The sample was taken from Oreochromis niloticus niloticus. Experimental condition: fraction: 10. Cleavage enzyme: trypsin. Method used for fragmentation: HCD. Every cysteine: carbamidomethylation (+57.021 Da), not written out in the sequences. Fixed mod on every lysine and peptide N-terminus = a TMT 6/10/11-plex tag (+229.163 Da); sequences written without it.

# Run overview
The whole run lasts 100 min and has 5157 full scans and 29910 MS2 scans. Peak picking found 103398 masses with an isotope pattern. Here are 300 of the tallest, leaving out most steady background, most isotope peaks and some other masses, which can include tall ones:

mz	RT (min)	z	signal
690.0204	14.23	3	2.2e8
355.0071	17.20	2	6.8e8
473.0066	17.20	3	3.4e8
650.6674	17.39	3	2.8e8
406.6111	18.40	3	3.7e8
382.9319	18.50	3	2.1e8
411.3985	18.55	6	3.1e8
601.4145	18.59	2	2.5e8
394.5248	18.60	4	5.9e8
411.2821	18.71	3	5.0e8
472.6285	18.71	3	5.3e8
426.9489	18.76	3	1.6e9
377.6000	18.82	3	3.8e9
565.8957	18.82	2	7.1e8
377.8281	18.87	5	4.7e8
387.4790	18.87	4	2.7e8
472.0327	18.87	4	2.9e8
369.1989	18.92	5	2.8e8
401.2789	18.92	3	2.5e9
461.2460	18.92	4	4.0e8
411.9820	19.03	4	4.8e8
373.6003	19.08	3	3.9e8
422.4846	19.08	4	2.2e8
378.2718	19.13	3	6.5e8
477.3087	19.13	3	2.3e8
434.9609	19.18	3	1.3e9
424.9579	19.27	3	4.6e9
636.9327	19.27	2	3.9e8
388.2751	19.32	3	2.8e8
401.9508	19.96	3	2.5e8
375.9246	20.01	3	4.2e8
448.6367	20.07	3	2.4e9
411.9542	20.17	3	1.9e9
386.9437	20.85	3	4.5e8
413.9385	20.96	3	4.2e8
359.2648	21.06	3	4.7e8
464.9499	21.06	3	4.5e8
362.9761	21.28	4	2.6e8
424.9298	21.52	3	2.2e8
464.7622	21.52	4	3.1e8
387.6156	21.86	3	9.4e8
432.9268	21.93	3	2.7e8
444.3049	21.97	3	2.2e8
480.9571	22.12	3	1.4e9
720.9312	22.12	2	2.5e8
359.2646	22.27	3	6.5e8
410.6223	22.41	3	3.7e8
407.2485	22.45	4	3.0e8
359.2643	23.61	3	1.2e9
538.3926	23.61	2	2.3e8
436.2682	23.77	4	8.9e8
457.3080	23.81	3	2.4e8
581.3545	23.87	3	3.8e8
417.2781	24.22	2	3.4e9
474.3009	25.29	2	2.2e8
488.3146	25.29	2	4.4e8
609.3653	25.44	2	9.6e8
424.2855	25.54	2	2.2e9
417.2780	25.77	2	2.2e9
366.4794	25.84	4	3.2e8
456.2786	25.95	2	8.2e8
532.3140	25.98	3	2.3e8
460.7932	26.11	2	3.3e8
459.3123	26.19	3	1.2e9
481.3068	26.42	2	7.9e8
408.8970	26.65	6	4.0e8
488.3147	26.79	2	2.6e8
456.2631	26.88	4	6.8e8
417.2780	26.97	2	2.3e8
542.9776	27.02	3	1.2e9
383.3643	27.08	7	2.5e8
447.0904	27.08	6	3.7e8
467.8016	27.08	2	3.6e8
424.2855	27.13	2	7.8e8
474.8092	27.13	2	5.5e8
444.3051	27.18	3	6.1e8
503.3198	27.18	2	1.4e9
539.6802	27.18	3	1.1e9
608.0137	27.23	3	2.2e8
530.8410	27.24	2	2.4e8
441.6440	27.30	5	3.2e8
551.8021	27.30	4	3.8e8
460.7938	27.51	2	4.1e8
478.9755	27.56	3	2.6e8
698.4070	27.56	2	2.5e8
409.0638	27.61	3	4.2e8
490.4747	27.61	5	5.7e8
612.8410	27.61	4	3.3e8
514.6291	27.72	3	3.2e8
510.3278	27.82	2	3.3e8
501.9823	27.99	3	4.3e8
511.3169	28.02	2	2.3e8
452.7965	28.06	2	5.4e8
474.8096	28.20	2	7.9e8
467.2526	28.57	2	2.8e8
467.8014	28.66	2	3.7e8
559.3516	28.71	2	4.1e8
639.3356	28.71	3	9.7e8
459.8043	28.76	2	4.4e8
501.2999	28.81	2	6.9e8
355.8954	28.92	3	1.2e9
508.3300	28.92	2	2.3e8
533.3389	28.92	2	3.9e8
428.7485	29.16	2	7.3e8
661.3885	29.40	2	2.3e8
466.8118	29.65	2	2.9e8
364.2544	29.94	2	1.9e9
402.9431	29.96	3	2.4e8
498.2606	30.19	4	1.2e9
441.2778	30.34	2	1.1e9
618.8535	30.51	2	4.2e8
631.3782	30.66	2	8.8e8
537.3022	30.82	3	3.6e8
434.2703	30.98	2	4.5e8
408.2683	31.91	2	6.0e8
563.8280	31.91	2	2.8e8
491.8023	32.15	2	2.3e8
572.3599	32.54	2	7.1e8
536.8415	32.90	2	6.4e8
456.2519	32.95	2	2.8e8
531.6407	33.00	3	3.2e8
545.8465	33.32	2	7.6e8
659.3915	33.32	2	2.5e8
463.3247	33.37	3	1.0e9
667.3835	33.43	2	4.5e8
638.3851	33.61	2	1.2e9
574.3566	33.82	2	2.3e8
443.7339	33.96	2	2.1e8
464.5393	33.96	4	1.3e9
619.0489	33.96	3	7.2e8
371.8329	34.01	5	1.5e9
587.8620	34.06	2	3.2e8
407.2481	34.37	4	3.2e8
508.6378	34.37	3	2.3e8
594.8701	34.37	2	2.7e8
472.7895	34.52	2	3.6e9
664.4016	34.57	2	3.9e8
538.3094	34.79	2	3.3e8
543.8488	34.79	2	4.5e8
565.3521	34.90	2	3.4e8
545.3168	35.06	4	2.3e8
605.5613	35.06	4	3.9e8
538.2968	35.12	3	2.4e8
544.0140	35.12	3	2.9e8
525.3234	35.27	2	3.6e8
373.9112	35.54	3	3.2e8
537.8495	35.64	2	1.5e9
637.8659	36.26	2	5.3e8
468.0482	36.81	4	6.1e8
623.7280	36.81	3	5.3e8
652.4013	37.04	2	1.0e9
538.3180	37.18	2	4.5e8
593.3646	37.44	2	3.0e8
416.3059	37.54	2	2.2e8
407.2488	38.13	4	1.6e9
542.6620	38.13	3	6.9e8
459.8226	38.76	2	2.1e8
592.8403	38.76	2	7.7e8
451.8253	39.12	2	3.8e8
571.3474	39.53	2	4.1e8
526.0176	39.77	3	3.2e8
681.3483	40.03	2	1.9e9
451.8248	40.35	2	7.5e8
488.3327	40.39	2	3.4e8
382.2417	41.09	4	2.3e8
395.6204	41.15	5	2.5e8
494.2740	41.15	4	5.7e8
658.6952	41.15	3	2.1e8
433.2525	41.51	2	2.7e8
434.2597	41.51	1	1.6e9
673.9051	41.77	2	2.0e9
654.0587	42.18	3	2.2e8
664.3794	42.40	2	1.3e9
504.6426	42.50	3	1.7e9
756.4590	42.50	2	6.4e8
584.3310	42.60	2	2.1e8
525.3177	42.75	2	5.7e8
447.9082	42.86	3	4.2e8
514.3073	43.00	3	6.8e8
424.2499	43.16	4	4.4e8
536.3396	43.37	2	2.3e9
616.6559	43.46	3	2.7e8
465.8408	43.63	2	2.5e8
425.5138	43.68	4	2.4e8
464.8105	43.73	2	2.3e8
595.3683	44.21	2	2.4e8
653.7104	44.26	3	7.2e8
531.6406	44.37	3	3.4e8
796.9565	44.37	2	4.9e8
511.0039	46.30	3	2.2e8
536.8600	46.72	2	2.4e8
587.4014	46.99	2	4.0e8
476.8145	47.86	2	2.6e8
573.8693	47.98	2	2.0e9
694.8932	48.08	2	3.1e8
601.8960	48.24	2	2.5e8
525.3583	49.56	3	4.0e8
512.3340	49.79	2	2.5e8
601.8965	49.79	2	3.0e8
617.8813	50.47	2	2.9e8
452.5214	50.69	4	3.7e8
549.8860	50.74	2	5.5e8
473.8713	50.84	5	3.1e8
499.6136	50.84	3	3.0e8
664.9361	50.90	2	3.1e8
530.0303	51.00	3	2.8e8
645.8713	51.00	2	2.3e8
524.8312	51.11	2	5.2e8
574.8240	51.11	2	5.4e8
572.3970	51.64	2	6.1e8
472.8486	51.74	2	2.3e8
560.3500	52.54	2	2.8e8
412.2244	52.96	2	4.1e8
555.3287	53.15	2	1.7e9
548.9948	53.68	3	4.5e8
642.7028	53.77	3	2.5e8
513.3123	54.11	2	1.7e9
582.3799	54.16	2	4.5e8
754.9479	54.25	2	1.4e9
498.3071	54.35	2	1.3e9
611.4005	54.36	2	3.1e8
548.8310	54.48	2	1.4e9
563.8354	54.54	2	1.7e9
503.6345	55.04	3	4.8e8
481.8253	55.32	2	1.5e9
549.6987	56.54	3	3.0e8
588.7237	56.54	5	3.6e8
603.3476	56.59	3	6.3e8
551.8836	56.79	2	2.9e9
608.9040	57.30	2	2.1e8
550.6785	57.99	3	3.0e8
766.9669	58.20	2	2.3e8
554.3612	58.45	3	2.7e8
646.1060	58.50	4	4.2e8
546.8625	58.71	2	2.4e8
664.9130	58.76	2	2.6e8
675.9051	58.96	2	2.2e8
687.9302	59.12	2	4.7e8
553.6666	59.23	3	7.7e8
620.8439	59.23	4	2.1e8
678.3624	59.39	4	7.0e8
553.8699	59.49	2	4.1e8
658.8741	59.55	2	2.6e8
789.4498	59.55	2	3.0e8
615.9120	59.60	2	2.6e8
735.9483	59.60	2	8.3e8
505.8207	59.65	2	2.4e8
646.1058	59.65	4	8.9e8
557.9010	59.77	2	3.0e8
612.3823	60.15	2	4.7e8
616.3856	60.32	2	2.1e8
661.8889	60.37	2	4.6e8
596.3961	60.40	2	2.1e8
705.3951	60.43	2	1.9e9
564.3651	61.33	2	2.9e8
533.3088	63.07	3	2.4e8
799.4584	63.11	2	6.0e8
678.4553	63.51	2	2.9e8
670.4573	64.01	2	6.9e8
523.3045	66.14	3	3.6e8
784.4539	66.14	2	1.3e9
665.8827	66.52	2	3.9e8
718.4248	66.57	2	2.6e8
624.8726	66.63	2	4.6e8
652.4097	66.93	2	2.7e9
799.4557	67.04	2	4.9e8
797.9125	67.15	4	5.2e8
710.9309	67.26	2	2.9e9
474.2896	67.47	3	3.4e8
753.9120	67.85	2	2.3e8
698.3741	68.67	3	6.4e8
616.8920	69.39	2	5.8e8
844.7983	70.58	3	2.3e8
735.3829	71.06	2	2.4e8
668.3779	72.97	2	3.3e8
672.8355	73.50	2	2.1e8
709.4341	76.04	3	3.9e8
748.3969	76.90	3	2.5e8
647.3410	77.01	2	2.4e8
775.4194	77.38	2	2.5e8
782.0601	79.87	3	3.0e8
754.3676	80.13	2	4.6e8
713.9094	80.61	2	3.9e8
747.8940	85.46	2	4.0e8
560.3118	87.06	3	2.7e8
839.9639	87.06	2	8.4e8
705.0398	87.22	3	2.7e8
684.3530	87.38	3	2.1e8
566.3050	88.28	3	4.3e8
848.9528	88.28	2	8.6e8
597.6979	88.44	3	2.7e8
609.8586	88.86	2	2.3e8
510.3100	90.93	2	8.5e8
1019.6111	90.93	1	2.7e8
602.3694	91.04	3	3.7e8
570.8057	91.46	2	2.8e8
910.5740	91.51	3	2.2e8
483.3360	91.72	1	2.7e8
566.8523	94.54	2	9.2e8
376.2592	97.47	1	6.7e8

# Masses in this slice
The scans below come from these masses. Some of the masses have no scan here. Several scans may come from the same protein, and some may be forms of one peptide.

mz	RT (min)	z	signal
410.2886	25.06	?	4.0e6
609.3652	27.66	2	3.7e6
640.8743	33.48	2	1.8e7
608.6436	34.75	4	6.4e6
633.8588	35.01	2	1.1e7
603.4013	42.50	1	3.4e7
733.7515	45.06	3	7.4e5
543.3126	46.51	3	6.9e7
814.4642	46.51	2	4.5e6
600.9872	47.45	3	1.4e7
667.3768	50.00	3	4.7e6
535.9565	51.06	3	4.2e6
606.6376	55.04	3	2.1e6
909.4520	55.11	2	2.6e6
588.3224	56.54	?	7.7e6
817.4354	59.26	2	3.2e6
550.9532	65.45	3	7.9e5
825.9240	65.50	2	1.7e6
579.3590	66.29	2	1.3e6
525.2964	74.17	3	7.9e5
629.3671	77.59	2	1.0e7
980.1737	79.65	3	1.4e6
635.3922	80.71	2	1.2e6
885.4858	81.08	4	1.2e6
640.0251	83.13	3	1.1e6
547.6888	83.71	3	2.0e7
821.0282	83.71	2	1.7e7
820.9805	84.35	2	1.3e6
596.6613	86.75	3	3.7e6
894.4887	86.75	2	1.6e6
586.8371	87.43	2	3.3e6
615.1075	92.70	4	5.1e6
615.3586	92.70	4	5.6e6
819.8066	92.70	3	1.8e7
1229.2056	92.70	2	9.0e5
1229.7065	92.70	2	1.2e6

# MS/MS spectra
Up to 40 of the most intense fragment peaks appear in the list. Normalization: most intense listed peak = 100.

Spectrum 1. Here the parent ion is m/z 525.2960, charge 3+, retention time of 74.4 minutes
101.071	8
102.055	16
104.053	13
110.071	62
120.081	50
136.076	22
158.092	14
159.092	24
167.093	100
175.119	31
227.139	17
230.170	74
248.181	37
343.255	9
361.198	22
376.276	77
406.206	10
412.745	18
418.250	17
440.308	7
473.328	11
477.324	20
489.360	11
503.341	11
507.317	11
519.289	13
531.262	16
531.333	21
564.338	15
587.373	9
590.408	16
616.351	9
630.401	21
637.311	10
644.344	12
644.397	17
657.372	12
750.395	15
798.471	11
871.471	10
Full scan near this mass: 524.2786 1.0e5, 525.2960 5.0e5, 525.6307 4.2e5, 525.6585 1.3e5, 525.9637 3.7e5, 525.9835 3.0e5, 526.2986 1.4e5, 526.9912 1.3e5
Assignment: VQAEIDAVIGSSR
Certainty: 0.70
Other contenders: anything else 0.30
Fragment ions: 101.071 Q immonium | 102.055 E immonium | 158.092 y1-NH3 | 175.119 y1 | 230.170 whole tag | 406.206 y4 | 519.289 y5 | 657.372 b4

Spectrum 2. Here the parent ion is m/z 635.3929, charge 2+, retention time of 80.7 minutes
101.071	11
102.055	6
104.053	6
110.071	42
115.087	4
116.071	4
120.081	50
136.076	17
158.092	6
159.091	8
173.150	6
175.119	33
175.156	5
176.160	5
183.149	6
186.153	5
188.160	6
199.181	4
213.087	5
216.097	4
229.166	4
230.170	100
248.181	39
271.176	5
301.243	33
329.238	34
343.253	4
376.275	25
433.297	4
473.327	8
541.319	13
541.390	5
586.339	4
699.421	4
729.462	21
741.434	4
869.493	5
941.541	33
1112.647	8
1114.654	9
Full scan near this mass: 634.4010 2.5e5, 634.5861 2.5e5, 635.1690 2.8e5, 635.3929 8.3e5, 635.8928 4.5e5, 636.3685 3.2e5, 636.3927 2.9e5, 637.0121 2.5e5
Assignment: VPDLSQLLR
Certainty: 0.98
Fragment ions: 101.071 Q immonium | 158.092 y1-NH3 | 175.119 y1 | 230.170 whole tag | 271.176 y2-NH3 | 301.243 a1 | 329.238 b1 | 541.319 b3 | 729.462 y6 | 741.434 b5 | 869.493 b6 | 941.541 y8

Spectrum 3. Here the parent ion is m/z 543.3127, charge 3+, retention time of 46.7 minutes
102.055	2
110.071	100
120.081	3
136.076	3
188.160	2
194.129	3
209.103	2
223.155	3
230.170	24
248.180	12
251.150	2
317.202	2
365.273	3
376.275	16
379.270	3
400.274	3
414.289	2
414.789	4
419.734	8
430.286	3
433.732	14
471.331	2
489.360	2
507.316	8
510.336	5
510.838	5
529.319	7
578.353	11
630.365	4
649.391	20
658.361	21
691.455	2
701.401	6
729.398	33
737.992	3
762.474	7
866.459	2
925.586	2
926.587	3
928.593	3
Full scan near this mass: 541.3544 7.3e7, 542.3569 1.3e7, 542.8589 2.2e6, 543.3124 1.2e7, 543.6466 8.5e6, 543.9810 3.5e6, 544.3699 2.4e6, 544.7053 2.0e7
Assignment: GLEEAHLAAMK
Certainty: 0.99
Fragment ions: 102.055 E immonium | 110.071 H immonium | 209.103 internal AH | 223.155 internal HL-CO | 230.170 whole tag | 251.150 internal HL | 376.275 y1 | 400.274 b2 | 433.732 b6^2 | 507.316 y2 | 529.319 b3 | 578.353 y3 | 630.365 a4 | 649.391 y4 | 658.361 b4 | 701.401 a5 | 729.398 b5 | 762.474 y5 | 866.459 b6

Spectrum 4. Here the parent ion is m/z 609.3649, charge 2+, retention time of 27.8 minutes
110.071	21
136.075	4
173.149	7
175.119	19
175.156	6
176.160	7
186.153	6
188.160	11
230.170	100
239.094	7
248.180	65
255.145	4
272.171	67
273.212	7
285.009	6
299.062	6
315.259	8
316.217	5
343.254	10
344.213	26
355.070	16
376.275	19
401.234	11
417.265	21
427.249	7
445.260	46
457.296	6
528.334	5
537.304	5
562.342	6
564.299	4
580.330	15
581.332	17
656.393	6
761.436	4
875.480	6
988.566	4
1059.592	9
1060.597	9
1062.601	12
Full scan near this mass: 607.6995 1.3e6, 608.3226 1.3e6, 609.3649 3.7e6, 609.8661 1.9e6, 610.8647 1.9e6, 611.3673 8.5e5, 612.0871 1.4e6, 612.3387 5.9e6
Assignment: LNAQGEK
Certainty: 0.90
Fragment ions: 230.170 whole tag | 315.259 a1 | 343.254 b1 | 376.275 y1 | 457.296 b2 | 528.334 b3 | 562.342 y3 | 656.393 b4 | 761.436 y5 | 875.480 y6

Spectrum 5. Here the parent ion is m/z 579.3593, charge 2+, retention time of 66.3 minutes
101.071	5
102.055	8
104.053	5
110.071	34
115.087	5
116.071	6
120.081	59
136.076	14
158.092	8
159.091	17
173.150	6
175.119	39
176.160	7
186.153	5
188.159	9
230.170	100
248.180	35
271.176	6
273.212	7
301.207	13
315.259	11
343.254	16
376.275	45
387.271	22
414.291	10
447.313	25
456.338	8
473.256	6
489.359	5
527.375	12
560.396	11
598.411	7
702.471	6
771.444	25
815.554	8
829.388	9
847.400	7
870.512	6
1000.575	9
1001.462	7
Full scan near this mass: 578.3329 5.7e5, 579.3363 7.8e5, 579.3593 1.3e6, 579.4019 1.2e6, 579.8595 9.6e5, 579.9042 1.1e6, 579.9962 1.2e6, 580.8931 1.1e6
Assignment: AIIEDVLR
Certainty: 0.99
Fragment ions: 102.055 E immonium | 158.092 y1-NH3 | 175.119 y1 | 230.170 whole tag | 271.176 y2-NH3 | 273.212 a1 | 301.207 b1 | 387.271 y3 | 414.291 b2 | 527.375 b3 | 771.444 b5 | 870.512 b6

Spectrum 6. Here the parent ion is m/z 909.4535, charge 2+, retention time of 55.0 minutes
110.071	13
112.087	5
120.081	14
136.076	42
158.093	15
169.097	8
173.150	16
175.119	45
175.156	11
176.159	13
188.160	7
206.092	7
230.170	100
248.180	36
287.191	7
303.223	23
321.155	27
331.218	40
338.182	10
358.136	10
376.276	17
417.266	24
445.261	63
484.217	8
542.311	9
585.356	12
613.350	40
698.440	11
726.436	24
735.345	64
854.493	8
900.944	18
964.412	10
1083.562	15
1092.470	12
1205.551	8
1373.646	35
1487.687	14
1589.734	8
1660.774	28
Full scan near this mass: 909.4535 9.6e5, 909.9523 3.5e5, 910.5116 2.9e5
Assignment: TNPAIQNDFSYYR
Certainty: 0.99
Fragment ions: 112.087 R-NH3 immonium | 120.081 F immonium | 136.076 Y immonium | 158.093 y1-NH3 | 169.097 internal PA | 175.119 y1 | 230.170 whole tag | 303.223 a1 | 321.155 y2-NH3 | 331.218 b1 | 338.182 y2 | 358.136 internal QND | 417.266 a2 | 445.261 b2 | 484.217 y3-NH3 | 542.311 b3 | 585.356 a4 | 613.350 b4 | 698.440 a5 | 726.436 b5 | 735.345 y5 | 854.493 b6 | 900.944 precursor-NH3^2 | 964.412 y7 | 1083.562 b8 | 1092.470 y8 | 1205.551 y9 | 1373.646 y11 | 1487.687 y12

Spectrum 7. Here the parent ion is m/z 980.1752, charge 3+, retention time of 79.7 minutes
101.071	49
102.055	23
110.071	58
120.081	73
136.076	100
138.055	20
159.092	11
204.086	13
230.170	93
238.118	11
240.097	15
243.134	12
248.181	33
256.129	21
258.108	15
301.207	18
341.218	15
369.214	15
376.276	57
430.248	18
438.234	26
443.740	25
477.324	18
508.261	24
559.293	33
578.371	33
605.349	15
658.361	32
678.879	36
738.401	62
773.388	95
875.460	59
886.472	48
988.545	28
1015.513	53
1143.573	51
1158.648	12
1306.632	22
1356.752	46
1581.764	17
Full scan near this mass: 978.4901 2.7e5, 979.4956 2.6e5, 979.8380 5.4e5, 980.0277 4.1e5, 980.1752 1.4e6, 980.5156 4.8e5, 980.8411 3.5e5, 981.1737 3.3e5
Assignment: AEEVDLEQYFQPTGILHCTTK picked at isotope +1
Certainty: 0.99
Fragment ions: 101.071 Q immonium | 102.055 E immonium | 110.071 H immonium | 120.081 F immonium | 136.076 Y immonium | 230.170 whole tag | 238.118 internal PTG-H2O | 240.097 internal EQ-H2O | 243.134 internal LE | 256.129 internal PTG | 258.108 internal EQ | 301.207 b1 | 369.214 internal PTGI | 376.276 y1 | 430.248 b2 | 438.234 y5^2 | 477.324 y2 | 559.293 b3 | 578.371 y3 | 658.361 b4 | 678.879 y10^2 | 738.401 y4 | 773.388 b5 | 875.460 y5 | 886.472 b6 | 988.545 y6 | 1015.513 b7 | 1143.573 b8 | 1158.648 y8 | 1306.632 b9 | 1356.752 y10 | 1581.764 b11

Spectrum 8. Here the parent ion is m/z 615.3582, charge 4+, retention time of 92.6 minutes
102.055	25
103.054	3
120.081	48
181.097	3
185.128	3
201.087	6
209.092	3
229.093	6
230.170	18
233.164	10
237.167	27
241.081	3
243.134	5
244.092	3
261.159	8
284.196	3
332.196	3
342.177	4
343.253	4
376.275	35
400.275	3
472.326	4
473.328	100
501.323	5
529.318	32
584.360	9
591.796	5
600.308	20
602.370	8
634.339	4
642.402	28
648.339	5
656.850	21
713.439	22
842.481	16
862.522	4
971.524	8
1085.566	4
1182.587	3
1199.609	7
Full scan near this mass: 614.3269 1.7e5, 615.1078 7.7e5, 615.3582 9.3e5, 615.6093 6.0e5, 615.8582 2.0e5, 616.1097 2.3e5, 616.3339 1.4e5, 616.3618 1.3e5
Assignment: LGEIAEENNLVAIFLEPK picked at isotope +1
Certainty: 0.99
Fragment ions: 102.055 E immonium | 120.081 F immonium | 185.128 internal IA | 201.087 internal AE | 229.093 internal NN | 230.170 whole tag | 233.164 internal IF-CO | 237.167 y2^2 | 243.134 internal EI | 244.092 internal EN | 261.159 internal IF | 284.196 internal LVA | 332.196 internal AIF | 342.177 internal NNL | 343.253 b1 | 376.275 y1 | 400.275 b2 | 473.328 y2 | 501.323 a3 | 529.318 b3 | 584.360 y3-H2O | 602.370 y3 | 642.402 b4 | 713.439 b5 | 842.481 b6 | 862.522 y5 | 971.524 b7 | 1085.566 b8 | 1182.587 b9-NH3 | 1199.609 b9

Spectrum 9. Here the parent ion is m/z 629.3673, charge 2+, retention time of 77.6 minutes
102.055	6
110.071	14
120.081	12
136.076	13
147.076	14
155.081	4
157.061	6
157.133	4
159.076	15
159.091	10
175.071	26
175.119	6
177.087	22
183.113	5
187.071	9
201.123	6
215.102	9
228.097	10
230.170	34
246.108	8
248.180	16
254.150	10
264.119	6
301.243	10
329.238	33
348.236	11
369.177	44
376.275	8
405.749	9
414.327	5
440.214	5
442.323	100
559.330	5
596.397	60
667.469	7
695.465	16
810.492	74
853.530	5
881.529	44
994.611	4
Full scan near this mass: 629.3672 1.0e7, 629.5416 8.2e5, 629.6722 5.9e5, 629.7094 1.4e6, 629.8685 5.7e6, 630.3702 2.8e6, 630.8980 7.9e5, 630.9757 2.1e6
Assignment: VLPGVDALSSA
Certainty: 0.98
Fragment ions: 147.076 internal SS-CO | 155.081 internal PG | 157.061 internal SS-H2O | 159.076 y2-H2O | 175.071 internal SS | 177.087 y2 | 183.113 internal LS-H2O | 187.071 internal DA | 201.123 internal LS | 215.102 internal VD | 230.170 whole tag | 246.108 y3-H2O | 254.150 internal PGV | 264.119 y3 | 301.243 a1 | 329.238 b1 | 369.177 internal PGVD | 414.327 a2 | 440.214 internal PGVDA | 442.323 b2 | 596.397 b4 | 667.469 a5 | 695.465 b5 | 810.492 b6 | 853.530 a7 | 881.529 b7 | 994.611 b8

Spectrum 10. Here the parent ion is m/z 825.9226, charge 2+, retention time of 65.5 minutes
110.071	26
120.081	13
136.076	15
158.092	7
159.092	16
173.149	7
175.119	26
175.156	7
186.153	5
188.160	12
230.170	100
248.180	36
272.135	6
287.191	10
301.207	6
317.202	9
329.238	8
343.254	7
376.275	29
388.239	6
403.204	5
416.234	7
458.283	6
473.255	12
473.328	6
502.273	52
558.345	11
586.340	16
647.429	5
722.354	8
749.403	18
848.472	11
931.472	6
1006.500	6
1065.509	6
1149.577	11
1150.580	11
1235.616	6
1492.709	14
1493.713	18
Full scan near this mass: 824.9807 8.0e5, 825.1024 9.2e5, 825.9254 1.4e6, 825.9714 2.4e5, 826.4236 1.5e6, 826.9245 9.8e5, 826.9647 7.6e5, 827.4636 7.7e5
Assignment: GEGIYVWDVGGNR
Certainty: 0.99
Fragment ions: 136.076 Y immonium | 158.092 y1-NH3 | 159.092 W immonium | 175.119 y1 | 230.170 whole tag | 272.135 y2-NH3 | 287.191 b1 | 388.239 a2 | 403.204 y4 | 416.234 b2 | 473.255 b3 | 502.273 y5 | 558.345 a4 | 586.340 b4 | 749.403 b5 | 848.472 b6 | 1065.509 y9 | 1149.577 b8 | 1150.580 b8+i | 1235.616 y11

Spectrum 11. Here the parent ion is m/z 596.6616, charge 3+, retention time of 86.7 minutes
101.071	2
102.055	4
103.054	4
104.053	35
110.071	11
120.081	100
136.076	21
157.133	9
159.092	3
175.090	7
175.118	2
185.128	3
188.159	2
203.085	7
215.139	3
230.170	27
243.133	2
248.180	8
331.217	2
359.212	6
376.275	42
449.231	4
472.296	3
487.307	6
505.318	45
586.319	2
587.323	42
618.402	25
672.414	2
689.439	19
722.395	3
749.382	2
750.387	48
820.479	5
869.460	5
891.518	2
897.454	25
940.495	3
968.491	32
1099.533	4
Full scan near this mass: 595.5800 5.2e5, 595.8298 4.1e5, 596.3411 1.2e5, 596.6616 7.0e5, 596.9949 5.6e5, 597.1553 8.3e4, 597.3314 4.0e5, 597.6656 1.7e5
Assignment: ELDYFAMALEK
Certainty: 0.99
Fragment ions: 102.055 E immonium | 104.053 M immonium | 120.081 F immonium | 136.076 Y immonium | 157.133 internal AL-CO | 175.090 internal AM-CO | 185.128 internal AL | 203.085 internal AM | 215.139 internal LE-CO | 230.170 whole tag | 243.133 internal LE | 331.217 a1 | 359.212 b1 | 376.275 y1 | 472.296 b2 | 487.307 y2-H2O | 505.318 y2 | 587.323 b3 | 618.402 y3 | 672.414 y4-NH3 | 689.439 y4 | 722.395 a4 | 750.387 b4 | 820.479 y5 | 869.460 a5 | 891.518 y6 | 897.454 b5 | 940.495 a6 | 968.491 b6 | 1099.533 b7

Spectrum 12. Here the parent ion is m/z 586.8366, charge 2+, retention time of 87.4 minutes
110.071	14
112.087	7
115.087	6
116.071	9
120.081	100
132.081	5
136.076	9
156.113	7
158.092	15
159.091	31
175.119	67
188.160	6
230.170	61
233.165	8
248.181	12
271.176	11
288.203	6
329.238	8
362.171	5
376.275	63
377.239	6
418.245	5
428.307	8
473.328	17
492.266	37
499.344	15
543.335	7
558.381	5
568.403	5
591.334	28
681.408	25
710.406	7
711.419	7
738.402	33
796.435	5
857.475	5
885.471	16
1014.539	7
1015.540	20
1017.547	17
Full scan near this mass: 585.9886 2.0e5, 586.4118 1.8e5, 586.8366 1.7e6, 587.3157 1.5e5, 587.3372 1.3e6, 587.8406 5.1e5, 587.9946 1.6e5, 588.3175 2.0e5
Assignment: none found

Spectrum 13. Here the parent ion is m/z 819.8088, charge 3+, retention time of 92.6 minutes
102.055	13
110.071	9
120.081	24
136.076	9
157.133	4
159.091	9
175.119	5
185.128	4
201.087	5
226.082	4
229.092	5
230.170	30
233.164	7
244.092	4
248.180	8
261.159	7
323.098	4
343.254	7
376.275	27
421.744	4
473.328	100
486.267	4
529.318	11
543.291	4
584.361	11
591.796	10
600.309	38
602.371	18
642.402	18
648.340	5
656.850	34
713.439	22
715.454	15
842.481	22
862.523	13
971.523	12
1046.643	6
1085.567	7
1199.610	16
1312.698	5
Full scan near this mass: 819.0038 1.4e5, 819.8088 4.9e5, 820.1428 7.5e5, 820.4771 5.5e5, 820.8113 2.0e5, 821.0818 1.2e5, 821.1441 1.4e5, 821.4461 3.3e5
Assignment: LGEIAEENNLVAIFLEPK
Certainty: 0.99
Fragment ions: 102.055 E immonium | 120.081 F immonium | 157.133 internal IA-CO | 185.128 internal IA | 201.087 internal AE | 226.082 internal EN-H2O | 229.092 internal NN | 230.170 whole tag | 233.164 internal IF-CO | 244.092 internal EN | 261.159 internal IF | 343.254 b1 | 376.275 y1 | 473.328 y2 | 529.318 b3 | 584.361 y3-H2O | 602.371 y3 | 642.402 b4 | 713.439 b5 | 715.454 y4 | 842.481 b6 | 862.523 y5 | 971.523 b7 | 1046.643 y7 | 1085.567 b8 | 1199.610 b9 | 1312.698 b10

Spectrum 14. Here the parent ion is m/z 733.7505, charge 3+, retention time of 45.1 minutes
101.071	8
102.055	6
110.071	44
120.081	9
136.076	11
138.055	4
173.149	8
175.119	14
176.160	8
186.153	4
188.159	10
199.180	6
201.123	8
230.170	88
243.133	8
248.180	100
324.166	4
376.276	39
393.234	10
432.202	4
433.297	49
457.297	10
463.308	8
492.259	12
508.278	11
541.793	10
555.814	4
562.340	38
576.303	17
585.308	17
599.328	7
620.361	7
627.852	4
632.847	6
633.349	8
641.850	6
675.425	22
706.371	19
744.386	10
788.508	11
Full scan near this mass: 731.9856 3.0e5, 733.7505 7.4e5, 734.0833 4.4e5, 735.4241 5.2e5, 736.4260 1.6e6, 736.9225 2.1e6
Assignment: VSHVSTGGGASLELLEGK
Certainty: 0.90
Fragment ions: 102.055 E immonium | 110.071 H immonium | 201.123 internal SL | 230.170 whole tag | 243.133 internal LE | 324.166 internal SHV | 376.276 y1 | 433.297 y2 | 541.793 b10^2 | 562.340 y3 | 576.303 b11-H2O^2 | 585.308 b11^2 | 632.847 b12-H2O^2 | 633.349 b12-H2O^2+i | 641.850 b12^2 | 675.425 y4 | 706.371 b13^2 | 788.508 y5

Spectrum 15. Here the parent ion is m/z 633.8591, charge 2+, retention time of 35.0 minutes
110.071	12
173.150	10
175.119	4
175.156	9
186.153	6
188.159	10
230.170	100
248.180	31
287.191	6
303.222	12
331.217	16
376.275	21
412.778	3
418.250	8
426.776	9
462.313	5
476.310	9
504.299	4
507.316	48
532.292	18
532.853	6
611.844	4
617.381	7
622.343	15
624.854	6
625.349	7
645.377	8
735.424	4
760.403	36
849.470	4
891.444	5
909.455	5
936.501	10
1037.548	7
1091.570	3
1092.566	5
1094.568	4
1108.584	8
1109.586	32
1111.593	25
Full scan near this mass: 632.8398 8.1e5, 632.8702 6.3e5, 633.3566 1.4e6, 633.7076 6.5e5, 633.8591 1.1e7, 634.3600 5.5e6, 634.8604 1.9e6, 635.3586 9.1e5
Assignment: TSNIDMK
Certainty: 0.99
Fragment ions: 230.170 whole tag | 303.222 a1 | 331.217 b1 | 376.275 y1 | 418.250 b2 | 504.299 a3 | 507.316 y2 | 532.292 b3 | 617.381 a4 | 622.343 y3 | 624.854 precursor-H2O^2 | 625.349 precursor-NH3^2 | 645.377 b4 | 735.424 y4 | 760.403 b5 | 849.470 y5 | 891.444 b6 | 936.501 y6

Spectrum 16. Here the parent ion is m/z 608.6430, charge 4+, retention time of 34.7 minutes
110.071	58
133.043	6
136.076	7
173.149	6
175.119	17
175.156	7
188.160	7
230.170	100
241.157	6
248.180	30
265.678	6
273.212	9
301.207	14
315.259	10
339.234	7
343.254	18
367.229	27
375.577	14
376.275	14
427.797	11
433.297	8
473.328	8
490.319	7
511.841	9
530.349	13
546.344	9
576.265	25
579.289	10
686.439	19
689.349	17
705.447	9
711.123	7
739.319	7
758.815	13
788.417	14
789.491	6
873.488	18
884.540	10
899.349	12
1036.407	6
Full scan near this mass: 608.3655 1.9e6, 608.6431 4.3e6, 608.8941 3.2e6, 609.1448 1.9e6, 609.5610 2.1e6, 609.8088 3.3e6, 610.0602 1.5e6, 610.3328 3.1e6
Assignment: APVKPAPAKPTPVNK
Certainty: 0.95
Fragment ions: 230.170 whole tag | 273.212 a1 | 301.207 b1 | 376.275 y1 | 427.797 b4^2 | 490.319 y2 | 511.841 b6^2 | 686.439 y4 | 705.447 y9^2 | 711.123 y14^3 | 789.491 y11^2 | 884.540 y6

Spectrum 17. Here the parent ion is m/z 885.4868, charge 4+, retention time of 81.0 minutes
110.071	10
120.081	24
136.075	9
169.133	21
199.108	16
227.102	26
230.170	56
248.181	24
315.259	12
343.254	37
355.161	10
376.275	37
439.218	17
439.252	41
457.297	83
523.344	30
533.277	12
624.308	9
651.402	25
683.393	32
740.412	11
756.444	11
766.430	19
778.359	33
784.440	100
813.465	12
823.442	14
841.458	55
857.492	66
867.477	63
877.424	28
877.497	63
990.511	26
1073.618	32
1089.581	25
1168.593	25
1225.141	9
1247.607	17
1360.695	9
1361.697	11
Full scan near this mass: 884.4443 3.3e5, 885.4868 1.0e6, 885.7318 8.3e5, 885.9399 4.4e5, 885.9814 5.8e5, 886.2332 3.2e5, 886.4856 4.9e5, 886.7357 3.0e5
Assignment: not identified

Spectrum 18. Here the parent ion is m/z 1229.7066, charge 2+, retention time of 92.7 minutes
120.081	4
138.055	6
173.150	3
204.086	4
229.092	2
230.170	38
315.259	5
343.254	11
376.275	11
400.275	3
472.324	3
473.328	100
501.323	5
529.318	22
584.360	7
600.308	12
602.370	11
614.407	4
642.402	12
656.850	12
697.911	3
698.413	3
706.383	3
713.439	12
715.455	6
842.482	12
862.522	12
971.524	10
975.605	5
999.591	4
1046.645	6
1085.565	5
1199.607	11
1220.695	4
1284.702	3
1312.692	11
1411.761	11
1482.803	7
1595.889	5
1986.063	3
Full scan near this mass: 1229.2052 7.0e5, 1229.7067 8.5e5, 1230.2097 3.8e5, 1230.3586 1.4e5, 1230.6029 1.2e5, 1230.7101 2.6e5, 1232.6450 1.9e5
Assignment: LGEIAEENNLVAIFLEPK picked at isotope +1
Certainty: 0.99
Fragment ions: 120.081 F immonium | 229.092 internal NN | 230.170 whole tag | 315.259 a1 | 343.254 b1 | 376.275 y1 | 400.275 b2 | 473.328 y2 | 501.323 a3 | 529.318 b3 | 584.360 y3-H2O | 602.370 y3 | 614.407 a4 | 642.402 b4 | 713.439 b5 | 715.455 y4 | 842.482 b6 | 862.522 y5 | 971.524 b7 | 975.605 y6 | 1046.645 y7 | 1085.565 b8 | 1199.607 b9 | 1220.695 precursor-NH3^2 | 1284.702 a10 | 1312.692 b10 | 1411.761 b11 | 1482.803 b12 | 1595.889 b13

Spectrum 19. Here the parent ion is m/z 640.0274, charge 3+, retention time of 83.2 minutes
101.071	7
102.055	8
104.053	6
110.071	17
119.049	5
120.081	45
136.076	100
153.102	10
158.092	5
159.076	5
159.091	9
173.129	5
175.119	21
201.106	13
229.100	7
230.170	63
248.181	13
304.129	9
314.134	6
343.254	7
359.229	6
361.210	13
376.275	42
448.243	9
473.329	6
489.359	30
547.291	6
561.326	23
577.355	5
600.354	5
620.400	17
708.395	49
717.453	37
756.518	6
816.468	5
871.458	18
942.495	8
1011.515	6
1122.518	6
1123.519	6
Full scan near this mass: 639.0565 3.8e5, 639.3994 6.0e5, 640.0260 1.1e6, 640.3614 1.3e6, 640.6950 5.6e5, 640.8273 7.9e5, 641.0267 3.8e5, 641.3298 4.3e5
Assignment: MSLFYASATPMLK
Certainty: 0.99
Fragment ions: 104.053 M immonium | 120.081 F immonium | 136.076 Y immonium | 159.076 internal AS | 201.106 internal PM-CO | 229.100 internal PM | 230.170 whole tag | 359.229 y4^2 | 361.210 b1 | 376.275 y1 | 448.243 b2 | 489.359 y2 | 561.326 b3 | 620.400 y3 | 708.395 b4 | 717.453 y4 | 871.458 b5 | 942.495 b6 | 1011.515 b7-H2O

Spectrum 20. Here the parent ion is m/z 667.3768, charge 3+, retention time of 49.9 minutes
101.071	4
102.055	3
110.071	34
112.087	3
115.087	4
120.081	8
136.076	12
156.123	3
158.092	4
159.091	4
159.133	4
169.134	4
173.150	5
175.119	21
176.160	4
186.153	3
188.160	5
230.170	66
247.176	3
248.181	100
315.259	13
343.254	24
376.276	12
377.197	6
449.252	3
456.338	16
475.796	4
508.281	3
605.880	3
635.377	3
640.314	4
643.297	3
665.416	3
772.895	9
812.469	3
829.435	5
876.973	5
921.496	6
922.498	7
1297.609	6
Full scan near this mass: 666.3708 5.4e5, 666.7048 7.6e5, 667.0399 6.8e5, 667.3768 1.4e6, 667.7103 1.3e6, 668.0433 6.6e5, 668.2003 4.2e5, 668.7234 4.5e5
Assignment: no reliable match

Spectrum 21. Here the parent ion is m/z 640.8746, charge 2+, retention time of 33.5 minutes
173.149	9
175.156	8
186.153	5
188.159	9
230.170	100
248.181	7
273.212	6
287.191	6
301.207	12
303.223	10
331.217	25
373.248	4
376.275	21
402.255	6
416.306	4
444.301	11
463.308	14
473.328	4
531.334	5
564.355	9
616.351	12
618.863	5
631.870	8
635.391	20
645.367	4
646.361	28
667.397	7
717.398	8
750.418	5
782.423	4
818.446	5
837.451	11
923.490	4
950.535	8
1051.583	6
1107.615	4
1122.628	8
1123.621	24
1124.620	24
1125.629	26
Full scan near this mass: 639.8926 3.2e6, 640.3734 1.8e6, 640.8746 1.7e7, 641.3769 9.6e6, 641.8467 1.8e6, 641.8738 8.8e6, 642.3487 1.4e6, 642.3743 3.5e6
Assignment: TLSDATSK
Certainty: 0.99
Fragment ions: 230.170 whole tag | 303.223 a1 | 331.217 b1 | 376.275 y1 | 416.306 a2 | 444.301 b2 | 463.308 y2 | 531.334 b3 | 564.355 y3 | 631.870 precursor-H2O^2 | 635.391 y4 | 646.361 b4 | 717.398 b5 | 750.418 y5 | 818.446 b6 | 837.451 y6 | 950.535 y7

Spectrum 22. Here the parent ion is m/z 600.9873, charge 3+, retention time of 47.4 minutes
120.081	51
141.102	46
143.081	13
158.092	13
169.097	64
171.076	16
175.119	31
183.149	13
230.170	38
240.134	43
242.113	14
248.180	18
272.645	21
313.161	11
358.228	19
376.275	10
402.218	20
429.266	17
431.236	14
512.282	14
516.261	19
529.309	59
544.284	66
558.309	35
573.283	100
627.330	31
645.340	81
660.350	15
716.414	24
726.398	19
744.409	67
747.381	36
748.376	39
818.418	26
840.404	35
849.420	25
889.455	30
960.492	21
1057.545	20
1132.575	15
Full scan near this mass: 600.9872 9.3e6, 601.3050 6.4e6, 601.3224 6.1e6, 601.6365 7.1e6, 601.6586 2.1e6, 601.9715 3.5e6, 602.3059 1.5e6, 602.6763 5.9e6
Assignment: QAESVPAAASMPLGSR
Certainty: 0.99
Fragment ions: 141.102 internal PA-CO | 143.081 internal AA | 158.092 y1-NH3 | 169.097 internal PA | 175.119 y1 | 230.170 whole tag | 240.134 internal PAA | 358.228 b1 | 429.266 b2 | 512.282 y5-NH3 | 529.309 y5 | 558.309 b3 | 627.330 b4-H2O | 645.340 b4 | 660.350 y6 | 716.414 a5 | 726.398 b5-H2O | 744.409 b5 | 747.381 y7 | 818.418 y8 | 889.455 y9 | 960.492 y10 | 1057.545 y11

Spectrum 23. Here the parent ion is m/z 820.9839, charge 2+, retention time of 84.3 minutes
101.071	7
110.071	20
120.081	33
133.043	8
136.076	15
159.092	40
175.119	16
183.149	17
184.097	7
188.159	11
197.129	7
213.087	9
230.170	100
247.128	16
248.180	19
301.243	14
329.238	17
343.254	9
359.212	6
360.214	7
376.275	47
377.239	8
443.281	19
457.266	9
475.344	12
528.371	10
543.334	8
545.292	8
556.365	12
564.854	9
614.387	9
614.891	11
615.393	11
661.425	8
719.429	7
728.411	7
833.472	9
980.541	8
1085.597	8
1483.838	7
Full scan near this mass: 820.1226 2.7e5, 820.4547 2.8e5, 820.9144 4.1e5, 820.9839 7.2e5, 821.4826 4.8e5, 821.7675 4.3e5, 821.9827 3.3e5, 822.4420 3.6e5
Assignment: VNIYNFWVK
Certainty: 0.99
Fragment ions: 120.081 F immonium | 136.076 Y immonium | 159.092 W immonium | 230.170 whole tag | 301.243 a1 | 329.238 b1 | 376.275 y1 | 443.281 b2 | 475.344 y2 | 528.371 a3 | 556.365 b3 | 661.425 y3 | 719.429 b4 | 833.472 b5 | 980.541 b6 | 1085.597 y6

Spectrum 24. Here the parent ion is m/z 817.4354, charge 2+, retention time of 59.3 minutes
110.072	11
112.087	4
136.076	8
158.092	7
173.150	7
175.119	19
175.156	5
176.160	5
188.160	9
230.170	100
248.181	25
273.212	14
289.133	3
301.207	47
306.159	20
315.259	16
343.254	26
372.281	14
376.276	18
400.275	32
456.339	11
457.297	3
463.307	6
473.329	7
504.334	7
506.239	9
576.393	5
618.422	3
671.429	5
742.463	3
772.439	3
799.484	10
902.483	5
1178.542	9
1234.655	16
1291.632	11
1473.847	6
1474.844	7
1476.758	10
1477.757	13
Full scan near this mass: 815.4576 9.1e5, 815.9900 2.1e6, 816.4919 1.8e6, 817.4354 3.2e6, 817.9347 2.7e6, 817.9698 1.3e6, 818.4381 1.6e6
Assignment: LLSQAGISEAEMR
Certainty: 0.90
Fragment ions: 112.087 R-NH3 immonium | 158.092 y1-NH3 | 175.119 y1 | 230.170 whole tag | 289.133 y2-NH3 | 306.159 y2 | 315.259 a1 | 343.254 b1 | 456.339 b2 | 506.239 y4 | 671.429 b4 | 742.463 b5 | 799.484 b6 | 1178.542 y11 | 1291.632 y12

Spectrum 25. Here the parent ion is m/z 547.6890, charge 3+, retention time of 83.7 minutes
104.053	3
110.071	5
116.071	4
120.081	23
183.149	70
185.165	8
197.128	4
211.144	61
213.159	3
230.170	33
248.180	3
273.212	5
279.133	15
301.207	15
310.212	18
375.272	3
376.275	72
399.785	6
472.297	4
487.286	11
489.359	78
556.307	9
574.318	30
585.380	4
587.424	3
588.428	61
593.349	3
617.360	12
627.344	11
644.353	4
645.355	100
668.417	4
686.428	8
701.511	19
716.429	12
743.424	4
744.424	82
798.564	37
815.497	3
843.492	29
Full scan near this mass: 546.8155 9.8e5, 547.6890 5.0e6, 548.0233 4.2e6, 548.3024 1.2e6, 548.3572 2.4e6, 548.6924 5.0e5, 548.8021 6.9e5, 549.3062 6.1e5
Assignment: AWSAVVPLVIK
Certainty: 0.99
Fragment ions: 183.149 internal PL-CO | 185.165 internal LV-CO | 197.128 internal VP | 211.144 internal PL | 213.159 internal LV | 230.170 whole tag | 273.212 a1 | 301.207 b1 | 310.212 internal VPL | 376.275 y1 | 399.785 y5^2 | 487.286 b2 | 489.359 y2 | 556.307 b3-H2O | 574.318 b3 | 588.428 y3 | 617.360 a4 | 627.344 b4-H2O | 645.355 b4 | 701.511 y4 | 716.429 a5 | 744.424 b5 | 798.564 y5 | 815.497 a6 | 843.492 b6

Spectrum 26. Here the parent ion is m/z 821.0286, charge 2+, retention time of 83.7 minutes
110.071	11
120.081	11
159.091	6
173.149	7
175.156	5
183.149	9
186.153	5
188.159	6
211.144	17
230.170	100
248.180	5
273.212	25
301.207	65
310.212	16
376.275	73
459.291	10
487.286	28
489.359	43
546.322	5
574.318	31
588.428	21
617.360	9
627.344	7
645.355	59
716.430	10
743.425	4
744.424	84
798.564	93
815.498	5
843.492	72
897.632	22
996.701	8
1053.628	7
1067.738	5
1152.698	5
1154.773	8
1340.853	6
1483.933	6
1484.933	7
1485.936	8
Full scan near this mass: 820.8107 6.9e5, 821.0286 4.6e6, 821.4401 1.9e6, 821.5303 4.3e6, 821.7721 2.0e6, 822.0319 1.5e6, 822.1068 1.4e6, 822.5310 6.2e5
Same neutral mass as scan 25, in a different charge state and at about the same time. Shared peaks include that scan's b3, b4, b5, b6, y1, y2, y3 and y5.
Assignment: AWSAVVPLVIK
Certainty: 0.99
Fragment ions: 159.091 W immonium | 183.149 internal PL-CO | 211.144 internal PL | 230.170 whole tag | 273.212 a1 | 301.207 b1 | 310.212 internal VPL | 376.275 y1 | 459.291 a2 | 487.286 b2 | 489.359 y2 | 546.322 a3 | 574.318 b3 | 588.428 y3 | 617.360 a4 | 627.344 b4-H2O | 645.355 b4 | 716.430 a5 | 744.424 b5 | 798.564 y5 | 815.498 a6 | 843.492 b6 | 897.632 y6 | 996.701 y7 | 1053.628 b8 | 1067.738 y8 | 1152.698 b9 | 1154.773 y9 | 1340.853 y10

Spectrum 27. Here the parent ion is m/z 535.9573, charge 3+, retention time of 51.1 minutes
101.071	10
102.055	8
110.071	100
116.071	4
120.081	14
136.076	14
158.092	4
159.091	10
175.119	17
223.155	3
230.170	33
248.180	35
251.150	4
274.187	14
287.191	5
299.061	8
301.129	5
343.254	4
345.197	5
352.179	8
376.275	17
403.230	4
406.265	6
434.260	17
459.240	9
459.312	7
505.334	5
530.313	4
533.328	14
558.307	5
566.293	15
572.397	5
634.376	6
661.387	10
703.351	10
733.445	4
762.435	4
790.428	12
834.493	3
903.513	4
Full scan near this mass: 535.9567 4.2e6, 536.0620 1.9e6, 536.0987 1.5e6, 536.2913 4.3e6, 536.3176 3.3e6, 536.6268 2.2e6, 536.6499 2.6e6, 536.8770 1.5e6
Assignment: GFVQELHYEVR
Certainty: 0.99
Fragment ions: 101.071 Q immonium | 102.055 E immonium | 110.071 H immonium | 120.081 F immonium | 136.076 Y immonium | 158.092 y1-NH3 | 175.119 y1 | 223.155 internal LH-CO | 230.170 whole tag | 251.150 internal LH | 274.187 y2 | 287.191 b1 | 301.129 internal HY | 352.179 y5^2 | 403.230 y3 | 406.265 a2 | 434.260 b2 | 505.334 a3 | 533.328 b3 | 566.293 y4 | 661.387 b4 | 703.351 y5 | 762.435 a5 | 790.428 b5 | 903.513 b6

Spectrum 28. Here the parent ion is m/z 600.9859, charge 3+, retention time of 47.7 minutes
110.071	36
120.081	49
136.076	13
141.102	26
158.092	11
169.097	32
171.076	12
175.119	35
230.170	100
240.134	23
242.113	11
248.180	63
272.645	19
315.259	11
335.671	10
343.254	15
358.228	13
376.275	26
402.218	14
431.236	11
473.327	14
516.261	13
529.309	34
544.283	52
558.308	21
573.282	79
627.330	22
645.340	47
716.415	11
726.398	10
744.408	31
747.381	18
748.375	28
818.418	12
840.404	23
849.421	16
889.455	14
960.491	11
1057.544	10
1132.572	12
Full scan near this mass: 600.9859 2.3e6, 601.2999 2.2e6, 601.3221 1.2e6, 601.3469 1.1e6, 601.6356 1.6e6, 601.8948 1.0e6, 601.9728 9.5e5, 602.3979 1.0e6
Same precursor as scan 22 and at about the same time. Shared peaks include that scan's b5, y1, y5, y7, y8, y9, y10 and y11.
Assignment: QAESVPAAASMPLGSR
Certainty: 0.99
Fragment ions: 158.092 y1-NH3 | 175.119 y1 | 230.170 whole tag | 240.134 internal PAA | 358.228 b1 | 529.309 y5 | 558.308 b3 | 627.330 b4-H2O | 645.340 b4 | 716.415 a5 | 726.398 b5-H2O | 744.408 b5 | 747.381 y7 | 818.418 y8 | 889.455 y9 | 960.491 y10 | 1057.544 y11

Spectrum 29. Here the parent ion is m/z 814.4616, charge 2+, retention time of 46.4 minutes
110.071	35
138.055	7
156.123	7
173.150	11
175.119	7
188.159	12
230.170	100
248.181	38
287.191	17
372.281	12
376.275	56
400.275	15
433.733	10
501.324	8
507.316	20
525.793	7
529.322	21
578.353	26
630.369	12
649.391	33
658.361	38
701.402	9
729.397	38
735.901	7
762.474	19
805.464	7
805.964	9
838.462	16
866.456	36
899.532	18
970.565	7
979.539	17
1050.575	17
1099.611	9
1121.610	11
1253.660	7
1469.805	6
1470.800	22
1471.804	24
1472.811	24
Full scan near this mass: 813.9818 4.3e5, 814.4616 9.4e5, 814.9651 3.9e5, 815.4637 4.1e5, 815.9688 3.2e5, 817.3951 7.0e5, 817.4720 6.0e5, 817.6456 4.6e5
The same neutral mass as scan 3, at another charge and at about the same time. The peaks in common include that scan's b5, b6, b6^2, y1, y2, y3, y4 and y5.
Assignment: GLEEAHLAAMK
Certainty: 0.99
Fragment ions: 110.071 H immonium | 230.170 whole tag | 287.191 b1 | 372.281 a2 | 376.275 y1 | 400.275 b2 | 433.733 b6^2 | 501.324 a3 | 507.316 y2 | 525.793 b8^2 | 529.322 b3 | 578.353 y3 | 630.369 a4 | 649.391 y4 | 658.361 b4 | 701.402 a5 | 729.397 b5 | 762.474 y5 | 805.464 precursor-H2O^2 | 805.964 precursor-H2O^2+i | 838.462 a6 | 866.456 b6 | 899.532 y6 | 970.565 y7 | 979.539 b7 | 1050.575 b8 | 1099.611 y8 | 1121.610 b9

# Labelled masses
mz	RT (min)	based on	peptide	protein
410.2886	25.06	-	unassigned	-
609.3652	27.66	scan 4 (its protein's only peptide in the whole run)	LNAQGEK	WARS1 (rests on one peptide)
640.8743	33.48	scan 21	TLSDATSK	Family with sequence similarity 49 member Ba (A0A669CME4)
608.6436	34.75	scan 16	APVKPAPAKPTPVNK	nolc1
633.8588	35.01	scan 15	TSNIDMK	Family with sequence similarity 49 member Ba (A0A669CME4)
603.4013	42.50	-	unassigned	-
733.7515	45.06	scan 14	VSHVSTGGGASLELLEGK	PGK2
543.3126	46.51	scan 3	GLEEAHLAAMK	CNP
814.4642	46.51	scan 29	GLEEAHLAAMK	CNP
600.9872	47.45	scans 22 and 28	QAESVPAAASMPLGSR	CNP
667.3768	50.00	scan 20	unassigned	-
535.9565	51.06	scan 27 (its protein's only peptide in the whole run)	GFVQELHYEVR	NUDT2 (rests on one peptide)
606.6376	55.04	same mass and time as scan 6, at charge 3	TNPAIQNDFSYYR	Family with sequence similarity 49 member Ba (A0A669CME4)
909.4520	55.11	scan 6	TNPAIQNDFSYYR	Family with sequence similarity 49 member Ba (A0A669CME4)
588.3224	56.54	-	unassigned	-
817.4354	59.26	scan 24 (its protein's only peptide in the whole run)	LLSQAGISEAEMR	WAS (rests on one peptide)
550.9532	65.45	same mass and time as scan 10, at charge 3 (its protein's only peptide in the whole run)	GEGIYVWDVGGNR	OAT (rests on one peptide)
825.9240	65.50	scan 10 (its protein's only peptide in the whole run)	GEGIYVWDVGGNR	OAT (rests on one peptide)
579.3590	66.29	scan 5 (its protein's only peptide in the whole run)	AIIEDVLR	ASAP1 (rests on one peptide)
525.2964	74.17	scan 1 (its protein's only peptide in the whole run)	VQAEIDAVIGSSR (uncertain)	Cytochrome P450 2J2 (A0A669BID5), if the peptide is right (rests on one peptide)
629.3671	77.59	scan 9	VLPGVDALSSA	PGK2
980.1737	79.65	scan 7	AEEVDLEQYFQPTGILHCTTK picked at isotope +1	CNP
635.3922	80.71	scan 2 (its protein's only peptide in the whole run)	VPDLSQLLR	SOWAHA-C winged helix-turn-helix domain-containing protein (I3KIB9) (rests on one peptide)
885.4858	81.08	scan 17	unassigned	-
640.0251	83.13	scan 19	MSLFYASATPMLK	Family with sequence similarity 49 member Ba (A0A669CME4)
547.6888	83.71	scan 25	AWSAVVPLVIK	Family with sequence similarity 49 member Ba (A0A669CME4)
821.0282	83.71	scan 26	AWSAVVPLVIK	Family with sequence similarity 49 member Ba (A0A669CME4)
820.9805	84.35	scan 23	VNIYNFWVK	nolc1
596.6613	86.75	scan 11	ELDYFAMALEK	PGK2
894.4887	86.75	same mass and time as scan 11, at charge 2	ELDYFAMALEK	PGK2
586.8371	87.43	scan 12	unassigned	-
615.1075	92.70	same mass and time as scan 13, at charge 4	LGEIAEENNLVAIFLEPK	CNP
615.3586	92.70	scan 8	LGEIAEENNLVAIFLEPK picked at isotope +1	CNP
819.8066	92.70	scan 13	LGEIAEENNLVAIFLEPK	CNP
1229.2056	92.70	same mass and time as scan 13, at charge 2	LGEIAEENNLVAIFLEPK	CNP
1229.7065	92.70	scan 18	LGEIAEENNLVAIFLEPK picked at isotope +1	CNP

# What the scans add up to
- Scans 3, 7, 8, 13, 18, 22, 28 and 29: 4 peptides of 2',3'-cyclic-nucleotide 3'-phosphodiesterase (CNP, I3IXM1). These scans cover residues 376-393, 410-420, 472-492 and 556-571 of its 664 residues.
- Scans 6, 15, 19, 21, 25 and 26: 5 peptides of Family with sequence similarity 49 member Ba (LOC100704126, A0A669CME4). These scans cover residues 107-117, 176-188, 215-235 and 304-310 of its 354 residues.
- Scans 9, 11 and 14: 3 peptides of Phosphoglycerate kinase (PGK2, I3KL67). These scans cover residues 193-203 and 389-417 of its 417 residues.
- Scans 16 and 23: 2 peptides of Uncharacterized protein (nolc1, A0A669DGZ5). These scans cover residues 48-56 and 229-243 of its 509 residues.